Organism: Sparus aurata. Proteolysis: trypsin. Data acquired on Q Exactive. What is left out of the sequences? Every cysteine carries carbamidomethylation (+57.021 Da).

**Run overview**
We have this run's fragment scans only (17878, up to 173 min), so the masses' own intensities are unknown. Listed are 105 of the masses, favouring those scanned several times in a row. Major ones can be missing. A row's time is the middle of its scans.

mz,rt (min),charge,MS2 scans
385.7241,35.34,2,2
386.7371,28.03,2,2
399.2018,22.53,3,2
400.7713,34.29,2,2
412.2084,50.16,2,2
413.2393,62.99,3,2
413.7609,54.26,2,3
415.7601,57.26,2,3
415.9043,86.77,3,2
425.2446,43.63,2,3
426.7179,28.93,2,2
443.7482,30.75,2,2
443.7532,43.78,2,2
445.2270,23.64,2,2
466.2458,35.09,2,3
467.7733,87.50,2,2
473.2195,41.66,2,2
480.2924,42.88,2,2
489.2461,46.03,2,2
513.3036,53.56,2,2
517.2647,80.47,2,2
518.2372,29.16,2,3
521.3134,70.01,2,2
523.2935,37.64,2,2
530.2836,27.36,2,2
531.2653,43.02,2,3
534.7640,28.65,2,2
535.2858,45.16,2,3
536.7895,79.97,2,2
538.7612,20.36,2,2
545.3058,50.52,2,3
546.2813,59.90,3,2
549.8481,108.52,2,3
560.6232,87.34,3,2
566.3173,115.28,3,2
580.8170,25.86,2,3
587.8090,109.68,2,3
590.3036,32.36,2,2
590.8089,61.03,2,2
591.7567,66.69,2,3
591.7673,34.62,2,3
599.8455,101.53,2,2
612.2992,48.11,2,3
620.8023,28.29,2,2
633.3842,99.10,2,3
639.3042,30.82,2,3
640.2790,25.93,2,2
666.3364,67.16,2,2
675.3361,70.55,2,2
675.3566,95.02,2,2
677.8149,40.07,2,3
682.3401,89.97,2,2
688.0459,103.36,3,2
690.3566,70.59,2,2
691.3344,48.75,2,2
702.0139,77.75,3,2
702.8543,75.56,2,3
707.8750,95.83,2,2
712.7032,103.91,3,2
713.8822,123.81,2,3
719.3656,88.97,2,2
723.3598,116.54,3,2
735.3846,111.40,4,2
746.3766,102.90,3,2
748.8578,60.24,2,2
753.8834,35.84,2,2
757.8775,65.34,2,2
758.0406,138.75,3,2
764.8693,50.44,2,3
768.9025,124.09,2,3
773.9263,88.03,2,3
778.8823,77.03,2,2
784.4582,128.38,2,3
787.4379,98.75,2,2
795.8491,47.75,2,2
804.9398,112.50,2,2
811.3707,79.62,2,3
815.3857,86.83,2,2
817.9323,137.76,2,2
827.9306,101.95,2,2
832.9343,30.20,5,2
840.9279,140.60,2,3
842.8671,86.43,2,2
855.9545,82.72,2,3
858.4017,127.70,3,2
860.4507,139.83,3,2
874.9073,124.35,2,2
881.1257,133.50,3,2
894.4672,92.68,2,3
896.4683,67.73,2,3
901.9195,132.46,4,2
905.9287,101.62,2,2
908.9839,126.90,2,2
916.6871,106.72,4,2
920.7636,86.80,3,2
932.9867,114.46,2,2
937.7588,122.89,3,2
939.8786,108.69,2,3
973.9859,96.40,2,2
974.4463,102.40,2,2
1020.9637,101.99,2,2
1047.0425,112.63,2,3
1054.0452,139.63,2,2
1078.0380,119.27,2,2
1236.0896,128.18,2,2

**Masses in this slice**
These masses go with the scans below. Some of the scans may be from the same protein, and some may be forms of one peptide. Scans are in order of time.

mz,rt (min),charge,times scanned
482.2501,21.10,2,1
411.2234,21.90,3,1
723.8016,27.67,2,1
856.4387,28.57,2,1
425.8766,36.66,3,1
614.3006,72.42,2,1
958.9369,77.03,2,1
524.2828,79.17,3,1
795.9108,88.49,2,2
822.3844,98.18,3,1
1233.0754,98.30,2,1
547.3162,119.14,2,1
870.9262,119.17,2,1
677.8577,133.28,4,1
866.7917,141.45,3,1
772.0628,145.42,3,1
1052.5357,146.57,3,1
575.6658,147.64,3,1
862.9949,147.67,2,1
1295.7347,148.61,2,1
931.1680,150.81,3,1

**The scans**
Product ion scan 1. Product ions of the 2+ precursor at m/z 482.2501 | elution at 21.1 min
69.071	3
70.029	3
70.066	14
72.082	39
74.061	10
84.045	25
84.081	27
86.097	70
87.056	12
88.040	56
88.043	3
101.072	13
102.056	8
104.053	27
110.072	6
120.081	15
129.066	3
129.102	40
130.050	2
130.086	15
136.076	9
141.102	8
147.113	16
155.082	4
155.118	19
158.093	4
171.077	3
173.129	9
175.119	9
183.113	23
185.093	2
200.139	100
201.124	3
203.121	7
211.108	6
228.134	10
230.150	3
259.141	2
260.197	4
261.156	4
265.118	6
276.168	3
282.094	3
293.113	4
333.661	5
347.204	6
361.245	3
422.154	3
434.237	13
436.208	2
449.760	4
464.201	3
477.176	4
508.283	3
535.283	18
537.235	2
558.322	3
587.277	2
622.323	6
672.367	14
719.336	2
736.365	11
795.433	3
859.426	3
Ranking:
1) NINNM(ox)TIK (confidence 0.99)
Ions assigned:
y1+ 147.113
y2+ 260.197
y3+ 361.245
y4+ 508.283
y5+ 622.323
y6+ 736.365
b2+ 228.134
y1-H2O+ 129.102
y1-NH3+ 130.086
y5-CH4SO+ 558.322
y6-CH4SO+ 672.367
y6-NH3+ 719.336
b2-NH3+ 211.108
a1+ 87.056
a2+ 200.139
internal-NNM(ox)T 477.176
imm T 74.061
imm K-NH3 84.081
imm L/I 86.097
imm M 104.053

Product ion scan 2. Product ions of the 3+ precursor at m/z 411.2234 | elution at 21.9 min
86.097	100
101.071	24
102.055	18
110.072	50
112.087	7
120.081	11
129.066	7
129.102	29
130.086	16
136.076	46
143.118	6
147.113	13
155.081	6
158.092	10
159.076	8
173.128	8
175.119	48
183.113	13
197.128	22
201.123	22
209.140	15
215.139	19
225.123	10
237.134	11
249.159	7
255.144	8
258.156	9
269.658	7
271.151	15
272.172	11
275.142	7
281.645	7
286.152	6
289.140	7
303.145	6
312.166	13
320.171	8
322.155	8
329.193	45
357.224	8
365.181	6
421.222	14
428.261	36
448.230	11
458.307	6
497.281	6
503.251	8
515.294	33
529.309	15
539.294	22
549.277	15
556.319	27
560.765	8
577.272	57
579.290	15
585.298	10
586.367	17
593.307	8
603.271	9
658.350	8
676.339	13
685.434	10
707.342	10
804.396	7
Ranking:
1) YRQEVQVGPR (confidence 0.99)
Ions assigned:
y1+ 175.119
y2+ 272.172
y3+ 329.193
y4+ 428.261
y5+ 556.319
b2+ 320.171
b3+ 448.230
b4+ 577.272
b4++ 289.140
b5+ 676.339
b6+ 804.396
y1-NH3+ 158.092
y2-NH3+ 255.144
y3-NH3+ 312.166
y5-NH3+ 539.294
b2-NH3+ 303.145
a4+ 549.277
imm Q 101.071
imm E 102.055
imm R-NH3 112.087
imm Y 136.076

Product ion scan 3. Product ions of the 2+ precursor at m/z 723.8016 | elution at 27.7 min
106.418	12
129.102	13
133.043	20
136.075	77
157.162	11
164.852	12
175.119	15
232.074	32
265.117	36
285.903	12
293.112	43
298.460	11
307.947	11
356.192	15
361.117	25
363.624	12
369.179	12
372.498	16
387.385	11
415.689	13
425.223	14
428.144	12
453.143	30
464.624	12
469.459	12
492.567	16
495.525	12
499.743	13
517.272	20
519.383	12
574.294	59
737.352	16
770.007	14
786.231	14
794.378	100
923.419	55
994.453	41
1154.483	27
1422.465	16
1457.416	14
Ranking:
1) YECAEGYGGSPTR (confidence 0.99)
Ions assigned:
y1+ 175.119
y5+ 517.272
y6+ 574.294
y7+ 737.352
y7++ 369.179
y8+ 794.378
y9+ 923.419
y10+ 994.453
y11+ 1154.483
b2+ 293.112
b3+ 453.143
y3-NH3+ 356.192
a2+ 265.117
internal-CA 232.074
internal-ECA 361.117
imm C(cam) 133.043
imm Y 136.075

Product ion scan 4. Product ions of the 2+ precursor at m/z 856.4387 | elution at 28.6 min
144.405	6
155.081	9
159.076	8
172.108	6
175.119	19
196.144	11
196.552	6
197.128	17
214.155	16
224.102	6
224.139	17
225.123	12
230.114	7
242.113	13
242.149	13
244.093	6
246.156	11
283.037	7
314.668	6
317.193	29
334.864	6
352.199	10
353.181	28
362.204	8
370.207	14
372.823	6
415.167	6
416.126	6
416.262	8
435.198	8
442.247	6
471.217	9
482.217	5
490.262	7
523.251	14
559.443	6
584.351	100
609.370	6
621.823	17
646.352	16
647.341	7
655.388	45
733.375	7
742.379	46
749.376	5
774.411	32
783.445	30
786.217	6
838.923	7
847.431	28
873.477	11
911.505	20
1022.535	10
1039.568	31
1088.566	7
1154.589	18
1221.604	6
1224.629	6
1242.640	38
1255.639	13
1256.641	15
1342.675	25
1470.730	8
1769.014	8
Ranking:
1) QLQSTDQQQAPAVAAR (confidence 0.99)
Ions assigned:
y1+ 175.119
y2+ 246.156
y3+ 317.193
y4+ 416.262
y6+ 584.351
y7+ 655.388
y8+ 783.445
y9+ 911.505
y10+ 1039.568
y11+ 1154.589
y12+ 1255.639
y13+ 1342.675
y14+ 1470.730
b2+ 242.149
b3+ 370.207
y10-NH3+ 1022.535
b2-H2O+ 224.139
b2-NH3+ 225.123
b3-H2O+ 352.199
b3-NH3+ 353.181
a2+ 214.155
precursor-H2O++ 847.431
internal-DQ 244.093
y12+ isotope 1256.641

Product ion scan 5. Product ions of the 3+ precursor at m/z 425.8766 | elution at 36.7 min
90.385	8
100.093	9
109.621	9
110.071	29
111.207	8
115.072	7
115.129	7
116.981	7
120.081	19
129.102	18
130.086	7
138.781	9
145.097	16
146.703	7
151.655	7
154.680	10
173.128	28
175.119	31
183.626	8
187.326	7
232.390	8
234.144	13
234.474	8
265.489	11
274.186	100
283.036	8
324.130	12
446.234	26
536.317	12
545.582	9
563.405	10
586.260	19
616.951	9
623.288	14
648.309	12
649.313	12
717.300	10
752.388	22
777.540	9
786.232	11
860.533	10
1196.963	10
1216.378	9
Ranking:
1) VYHGEMIGDVR (confidence 0.99)
Ions assigned:
y1+ 175.119
y2+ 274.186
y4+ 446.234
b5+ 586.260
b6+ 717.300
internal-HGE 324.130
imm H 110.071

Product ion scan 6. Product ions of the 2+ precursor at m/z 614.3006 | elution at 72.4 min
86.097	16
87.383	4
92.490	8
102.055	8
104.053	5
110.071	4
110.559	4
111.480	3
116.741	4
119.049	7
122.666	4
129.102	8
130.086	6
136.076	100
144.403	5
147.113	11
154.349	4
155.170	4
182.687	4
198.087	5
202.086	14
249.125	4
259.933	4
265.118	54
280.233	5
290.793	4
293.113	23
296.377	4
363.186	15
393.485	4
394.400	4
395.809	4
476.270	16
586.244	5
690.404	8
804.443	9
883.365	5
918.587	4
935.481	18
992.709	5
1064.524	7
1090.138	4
Ranking:
1) YEMNTLLSEK (confidence 0.99)
Ions assigned:
y1+ 147.113
y3+ 363.186
y4+ 476.270
y6+ 690.404
y7+ 804.443
y8+ 935.481
y9+ 1064.524
b2+ 293.113
y1-H2O+ 129.102
y1-NH3+ 130.086
a2+ 265.118
imm L/I 86.097
imm E 102.055
imm M 104.053
imm Y 136.076

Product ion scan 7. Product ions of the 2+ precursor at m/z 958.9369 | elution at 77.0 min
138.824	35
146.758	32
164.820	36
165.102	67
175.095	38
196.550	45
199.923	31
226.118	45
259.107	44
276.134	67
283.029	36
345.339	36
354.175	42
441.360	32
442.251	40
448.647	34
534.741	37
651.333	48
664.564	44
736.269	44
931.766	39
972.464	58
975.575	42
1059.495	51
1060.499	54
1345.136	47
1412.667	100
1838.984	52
Ranking:
1) FQDNPQQSYSAEFEVK (confidence 0.90)
Ions assigned:
y5+ 651.333
y8+ 972.464
y9+ 1059.495
y12+ 1412.667
b2+ 276.134
b2-NH3+ 259.107
internal-PQQ 354.175
y9+ isotope 1060.499

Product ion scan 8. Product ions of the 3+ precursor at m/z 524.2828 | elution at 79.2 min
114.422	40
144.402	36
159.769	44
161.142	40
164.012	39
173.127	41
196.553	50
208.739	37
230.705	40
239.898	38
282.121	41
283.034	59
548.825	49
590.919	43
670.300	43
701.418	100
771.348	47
Ranking:
1) VTGDPEATVGLVAVDK (confidence 0.60)
Ions assigned:
y7+ 701.418
b7+ 670.300
b8+ 771.348
a2+ 173.127

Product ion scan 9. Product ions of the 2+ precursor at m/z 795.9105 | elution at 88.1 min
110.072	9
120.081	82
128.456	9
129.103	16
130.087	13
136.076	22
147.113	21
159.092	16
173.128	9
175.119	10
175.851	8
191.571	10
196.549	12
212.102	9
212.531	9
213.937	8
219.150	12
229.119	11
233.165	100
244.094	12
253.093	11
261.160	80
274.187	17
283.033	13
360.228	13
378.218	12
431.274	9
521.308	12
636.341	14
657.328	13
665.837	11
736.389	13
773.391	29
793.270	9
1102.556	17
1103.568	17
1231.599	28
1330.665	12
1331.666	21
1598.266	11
Ranking:
1) LFVEDTIHDQFVK (confidence 0.99)
Ions assigned:
y1+ 147.113
y4+ 521.308
y5+ 636.341
y6+ 773.391
y9+ 1102.556
y10+ 1231.599
y11+ 1330.665
y11++ 665.837
b2+ 261.160
b3+ 360.228
y1-H2O+ 129.103
y1-NH3+ 130.087
y11-NH3++ 657.328
a2+ 233.165
internal-VE 229.119
internal-DQ 244.094
internal-HD 253.093
imm H 110.072
imm F 120.081
y9+ isotope 1103.568

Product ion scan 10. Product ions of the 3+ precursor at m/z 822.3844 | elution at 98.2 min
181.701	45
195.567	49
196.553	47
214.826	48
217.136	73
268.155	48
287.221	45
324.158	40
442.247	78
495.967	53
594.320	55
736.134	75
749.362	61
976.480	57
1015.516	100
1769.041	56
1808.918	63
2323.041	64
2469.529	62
Ranking:
1) MIAAAQYYSSGSSTAVELTEEEK (confidence 0.60)
Ions assigned:
y8+ 976.480
b7+ 749.362
a2+ 217.136

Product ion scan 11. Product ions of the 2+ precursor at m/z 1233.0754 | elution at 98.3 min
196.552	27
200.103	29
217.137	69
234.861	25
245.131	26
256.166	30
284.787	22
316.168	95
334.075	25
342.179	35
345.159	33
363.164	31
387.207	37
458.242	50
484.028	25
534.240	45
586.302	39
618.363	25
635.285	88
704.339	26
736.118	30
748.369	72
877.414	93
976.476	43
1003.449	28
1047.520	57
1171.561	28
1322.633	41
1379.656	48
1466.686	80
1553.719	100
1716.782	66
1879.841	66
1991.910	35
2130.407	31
Ranking:
1) MIAAAQYYSSGSSTAVELTEEEK (confidence 0.99)
Ions assigned:
y4+ 534.240
y5+ 635.285
y6+ 748.369
y7+ 877.414
y8+ 976.476
y9+ 1047.520
y12+ 1322.633
y13+ 1379.656
y14+ 1466.686
y15+ 1553.719
y16+ 1716.782
y17+ 1879.841
b2+ 245.131
b3+ 316.168
b4+ 387.207
b5+ 458.242
b6+ 586.302
a2+ 217.137
internal-AQ 200.103
internal-IAA 256.166
internal-AAAQ 342.179
internal-AQY 363.164

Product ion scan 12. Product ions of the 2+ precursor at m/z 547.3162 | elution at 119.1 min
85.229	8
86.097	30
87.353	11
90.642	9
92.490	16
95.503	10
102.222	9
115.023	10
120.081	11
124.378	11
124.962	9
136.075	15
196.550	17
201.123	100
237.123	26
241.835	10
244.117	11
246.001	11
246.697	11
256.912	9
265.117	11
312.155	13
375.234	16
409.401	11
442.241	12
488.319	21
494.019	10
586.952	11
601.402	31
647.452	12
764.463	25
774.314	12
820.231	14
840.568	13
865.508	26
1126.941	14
Ranking:
1) DITYLILSR (confidence 0.99)
Ions assigned:
y3+ 375.234
y4+ 488.319
y5+ 601.402
y6+ 764.463
y7+ 865.508
b3-H2O+ 312.155
a2+ 201.123
internal-TY-CO 237.123
internal-TY 265.117
imm L/I 86.097
imm Y 136.075

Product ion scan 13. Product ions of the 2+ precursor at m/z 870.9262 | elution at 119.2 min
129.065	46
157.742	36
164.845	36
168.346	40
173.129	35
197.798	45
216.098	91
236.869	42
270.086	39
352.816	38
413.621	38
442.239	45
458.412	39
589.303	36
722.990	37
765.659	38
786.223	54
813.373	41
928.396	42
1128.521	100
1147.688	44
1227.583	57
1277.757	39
Ranking:
1) TNIGQVTVDMVYGGMR (confidence 0.90)
Ions assigned:
y7+ 813.373
y8+ 928.396
y10+ 1128.521
y11+ 1227.583
b2+ 216.098

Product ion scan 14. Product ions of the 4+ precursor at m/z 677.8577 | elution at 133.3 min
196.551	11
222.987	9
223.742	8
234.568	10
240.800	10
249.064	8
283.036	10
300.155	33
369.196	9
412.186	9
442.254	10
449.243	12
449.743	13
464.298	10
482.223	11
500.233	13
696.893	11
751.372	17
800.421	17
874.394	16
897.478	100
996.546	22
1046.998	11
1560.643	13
Ranking:
1) KEGNANGTTLLEALDAIVPPSRPTDK as its M+1 isotope (confidence 0.35)
Ions assigned:
y7+ 800.421
y8+ 897.478
y8++ 449.243
y9+ 996.546
b4-NH3+ 412.186
internal-ALD 300.155
y8++ isotope 449.743

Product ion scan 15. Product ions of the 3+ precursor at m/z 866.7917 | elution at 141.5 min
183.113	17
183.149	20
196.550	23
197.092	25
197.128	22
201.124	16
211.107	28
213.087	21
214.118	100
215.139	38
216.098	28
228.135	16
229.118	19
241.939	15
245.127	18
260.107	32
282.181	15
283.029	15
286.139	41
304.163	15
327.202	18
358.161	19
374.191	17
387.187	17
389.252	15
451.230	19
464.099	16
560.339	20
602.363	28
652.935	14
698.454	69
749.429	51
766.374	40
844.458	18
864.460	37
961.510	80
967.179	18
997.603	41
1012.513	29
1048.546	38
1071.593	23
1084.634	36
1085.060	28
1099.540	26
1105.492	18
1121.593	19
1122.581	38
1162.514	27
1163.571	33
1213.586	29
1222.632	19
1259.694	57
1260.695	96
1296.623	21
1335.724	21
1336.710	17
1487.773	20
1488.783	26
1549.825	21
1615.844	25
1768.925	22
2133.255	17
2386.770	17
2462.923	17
Ranking:
1) VNLTPVRPFFYVDSPDFTVNIR as its M+2 isotope (confidence 0.90)
Ions assigned:
y5+ 602.363
y6+ 749.429
y7+ 864.460
y8+ 961.510
y9+ 1048.546
y10+ 1163.571
y18++ 1085.060
b2+ 214.118
b3+ 327.202
b2-NH3+ 197.092

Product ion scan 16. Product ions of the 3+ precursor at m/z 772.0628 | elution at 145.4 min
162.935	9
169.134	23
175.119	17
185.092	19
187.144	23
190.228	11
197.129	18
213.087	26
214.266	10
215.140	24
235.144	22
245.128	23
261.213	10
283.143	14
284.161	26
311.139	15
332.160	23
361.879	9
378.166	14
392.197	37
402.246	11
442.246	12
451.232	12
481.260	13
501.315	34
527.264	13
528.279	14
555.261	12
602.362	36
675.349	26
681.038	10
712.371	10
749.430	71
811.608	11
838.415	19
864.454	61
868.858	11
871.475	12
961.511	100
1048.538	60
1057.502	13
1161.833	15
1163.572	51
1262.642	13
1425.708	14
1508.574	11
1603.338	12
Ranking:
1) LTPVSPFFYVDSPDFTVNIR (confidence 0.99)
Ions assigned:
y1+ 175.119
y3+ 402.246
y4+ 501.315
y5+ 602.362
y6+ 749.430
y7+ 864.454
y8+ 961.511
y8++ 481.260
y9+ 1048.538
y10+ 1163.572
y11+ 1262.642
y12+ 1425.708
b2+ 215.140
b2-H2O+ 197.129
b8-H2O+ 871.475
a2+ 187.144
internal-SP 185.092
internal-PD 213.087
internal-PF 245.128
internal-FY-CO 283.143
internal-PVS 284.161
internal-FY 311.139
internal-SPF 332.160
internal-YVD 378.166
internal-PFF 392.197
internal-PVSPF 528.279
internal-PFFY 555.261
internal-PVSPFF 675.349

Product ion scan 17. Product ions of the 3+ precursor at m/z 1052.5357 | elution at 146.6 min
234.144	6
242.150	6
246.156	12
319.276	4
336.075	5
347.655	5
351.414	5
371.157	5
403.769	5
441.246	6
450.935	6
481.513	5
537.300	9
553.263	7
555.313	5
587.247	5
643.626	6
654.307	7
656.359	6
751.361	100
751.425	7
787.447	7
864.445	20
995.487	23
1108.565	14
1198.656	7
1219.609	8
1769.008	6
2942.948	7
Ranking:
1) LASTTVTLTNENSFQQLAQIMIPTGDFSK (confidence 0.90)
Ions assigned:
y2+ 234.144
y5+ 553.263
y6+ 654.307
y7+ 751.361
y8+ 864.445
y9+ 995.487
y10+ 1108.565
b8+ 787.447
y11-NH3+ 1219.609
b6-H2O+ 555.313
b7-H2O+ 656.359
internal-QL 242.150
internal-PTGD 371.157
internal-QQLA 441.246

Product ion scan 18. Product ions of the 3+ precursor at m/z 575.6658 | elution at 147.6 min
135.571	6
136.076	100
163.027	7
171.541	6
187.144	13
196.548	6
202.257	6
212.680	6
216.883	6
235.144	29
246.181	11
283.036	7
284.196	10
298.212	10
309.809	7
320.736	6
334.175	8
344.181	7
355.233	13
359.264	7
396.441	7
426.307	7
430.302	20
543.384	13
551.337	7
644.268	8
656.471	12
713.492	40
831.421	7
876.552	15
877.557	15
Ranking:
1) VYTLEATAYGLLALVK (confidence 0.90)
Ions assigned:
y2+ 246.181
y3+ 359.264
y4+ 430.302
y5+ 543.384
y6+ 656.471
y7+ 713.492
y8+ 876.552
y11-H2O++ 551.337
b8-H2O+ 831.421
a2+ 235.144
internal-GLL 284.196
internal-LLA 298.212
internal-YGL 334.175
internal-TLE 344.181
internal-GLLA 355.233
imm Y 136.076
y8+ isotope 877.557

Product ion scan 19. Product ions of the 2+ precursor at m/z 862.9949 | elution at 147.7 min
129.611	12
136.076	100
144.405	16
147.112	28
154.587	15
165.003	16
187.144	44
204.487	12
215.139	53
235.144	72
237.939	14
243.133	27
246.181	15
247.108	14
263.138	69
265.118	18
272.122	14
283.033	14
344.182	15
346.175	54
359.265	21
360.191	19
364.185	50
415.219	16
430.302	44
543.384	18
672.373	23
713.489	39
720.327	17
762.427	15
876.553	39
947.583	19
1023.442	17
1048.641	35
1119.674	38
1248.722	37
Same neutral mass as scan 18, at another charge and at about the same time. Recurring here: that scan's y2+, y3+, y4+, y5+, y7+ and y8+.
Ranking:
1) VYTLEATAYGLLALVK (confidence 0.99)
Ions assigned:
y1+ 147.112
y2+ 246.181
y3+ 359.265
y4+ 430.302
y5+ 543.384
y7+ 713.489
y8+ 876.553
y9+ 947.583
y10+ 1048.641
y11+ 1119.674
y12+ 1248.722
b2+ 263.138
b3+ 364.185
b3-H2O+ 346.175
a2+ 235.144
internal-TL-CO 187.144
internal-TL 215.139
internal-LE 243.133
internal-YT-H2O 247.108
internal-YT 265.118
internal-TLE 344.182
internal-TLEA 415.219
imm Y 136.076

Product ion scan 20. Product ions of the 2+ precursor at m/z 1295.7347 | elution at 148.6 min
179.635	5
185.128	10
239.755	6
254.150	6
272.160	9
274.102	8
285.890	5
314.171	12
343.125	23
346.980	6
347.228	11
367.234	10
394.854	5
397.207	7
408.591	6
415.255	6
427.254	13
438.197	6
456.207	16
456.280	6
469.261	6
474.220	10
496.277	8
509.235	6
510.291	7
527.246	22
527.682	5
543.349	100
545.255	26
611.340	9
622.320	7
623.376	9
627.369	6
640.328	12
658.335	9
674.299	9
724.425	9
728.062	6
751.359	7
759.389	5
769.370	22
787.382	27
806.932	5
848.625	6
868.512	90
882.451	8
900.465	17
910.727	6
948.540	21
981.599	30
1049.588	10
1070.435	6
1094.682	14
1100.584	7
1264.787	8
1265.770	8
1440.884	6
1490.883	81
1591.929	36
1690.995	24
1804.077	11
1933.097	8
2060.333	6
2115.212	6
Ranking:
1) SDASIAIEIVTPEGIILPLDPVSLK (confidence 0.99)
Ions assigned:
y3+ 347.228
y5+ 543.349
y8+ 868.512
y9+ 981.599
y10+ 1094.682
y12+ 1264.787
y14+ 1490.883
y15+ 1591.929
y16+ 1690.995
y17+ 1804.077
b3+ 274.102
b5+ 474.220
b6+ 545.255
b7+ 658.335
b8+ 787.382
b9+ 900.465
b11+ 1100.584
b19+ 1933.097
b4-H2O+ 343.125
b5-H2O+ 456.207
b6-H2O+ 527.246
b7-H2O+ 640.328
b8-H2O+ 769.370
b9-H2O+ 882.451
a8+ 759.389
internal-IA 185.128
internal-ASI-H2O 254.150
internal-ASI 272.160
internal-AIE 314.171
internal-PEGI 397.207
internal-IAIE 427.254
internal-PEGII 510.291
internal-PEGIIL 623.376

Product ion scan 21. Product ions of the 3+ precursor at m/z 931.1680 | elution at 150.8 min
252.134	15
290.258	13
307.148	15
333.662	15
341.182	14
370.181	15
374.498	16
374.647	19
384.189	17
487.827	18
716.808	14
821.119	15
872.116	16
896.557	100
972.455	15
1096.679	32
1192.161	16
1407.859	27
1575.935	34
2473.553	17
Ranking:
1) (ac)-SEPATNPAATSFPAPTISLPLGLEVLR (confidence 0.60)
Ions assigned:
y8+ 896.557
y10+ 1096.679
y13+ 1407.859
y15+ 1575.935
internal-PAAT 341.182
internal-PATN 384.189

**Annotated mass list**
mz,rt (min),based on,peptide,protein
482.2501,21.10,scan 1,NINNM(ox)TIK,ALDH1L1
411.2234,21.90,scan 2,YRQEVQVGPR,a variant or close relative of Complement C3-like (A0A671YQN5)
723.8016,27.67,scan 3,YECAEGYGGSPTR,Sushi domain-containing protein (A0A671VP38)
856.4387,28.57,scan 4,QLQSTDQQQAPAVAAR,ATP6V1H
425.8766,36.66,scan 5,VYHGEMIGDVR,a variant or close relative of Complement C3-like (A0A671YQN5)
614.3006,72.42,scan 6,YEMNTLLSEK,Complement C3-like (A0A671YQN5)
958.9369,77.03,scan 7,FQDNPQQSYSAEFEVK,a variant or close relative of Complement C3-like (A0A671YQN5)
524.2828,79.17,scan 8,VTGDPEATVGLVAVDK (uncertain),"Complement C3-like (A0A671YQN5), if the peptide is right"
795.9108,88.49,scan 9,LFVEDTIHDQFVK,ALDH1L1
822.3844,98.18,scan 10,MIAAAQYYSSGSSTAVELTEEEK (uncertain),"ALDH1L1, if the peptide is right"
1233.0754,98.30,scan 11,MIAAAQYYSSGSSTAVELTEEEK,ALDH1L1
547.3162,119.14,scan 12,DITYLILSR,Complement C3-like (A0A671YQN5)
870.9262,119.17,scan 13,TNIGQVTVDMVYGGMR,Citrate synthase (A0A0B4KJH3)
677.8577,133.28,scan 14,KEGNANGTTLLEALDAIVPPSRPTDK as its M+1 isotope (only a guess),"Elongation factor 1-alpha (A0A671YVJ2), if the peptide is right"
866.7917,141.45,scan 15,VNLTPVRPFFYVDSPDFTVNIR as its M+2 isotope,a variant or close relative of Complement C3-like (A0A671YQN5)
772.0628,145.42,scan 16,LTPVSPFFYVDSPDFTVNIR,Complement C3-like (A0A671YQN5)
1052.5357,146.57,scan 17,LASTTVTLTNENSFQQLAQIMIPTGDFSK,a variant or close relative of Complement C3-like (A0A671YQN5)
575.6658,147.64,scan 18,VYTLEATAYGLLALVK,Complement C3-like (A0A671YQN5)
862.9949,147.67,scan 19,VYTLEATAYGLLALVK,Complement C3-like (A0A671YQN5)
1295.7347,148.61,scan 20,SDASIAIEIVTPEGIILPLDPVSLK,Complement C3-like (A0A671YQN5)
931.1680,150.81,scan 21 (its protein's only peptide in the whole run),(ac)-SEPATNPAATSFPAPTISLPLGLEVLR (uncertain),"MAL2, if the peptide is right (rests on one peptide)"

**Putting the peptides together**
- Scans 1, 9 and 11: 3 peptides of Aldehyde dehydrogenase 1 family member L1 (ALDH1L1, A0A671UEE5). These scans cover residues 319-341, 460-467 and 761-773 of its 950 residues. Scan 10 may belong here too.
- Scans 2, 5, 6, 7, 12, 15, 16, 17, 18, 19 and 20: 10 peptides of Complement C3-like (LOC115582874, A0A671YQN5) or of its close relatives. Scan 8 may belong here too.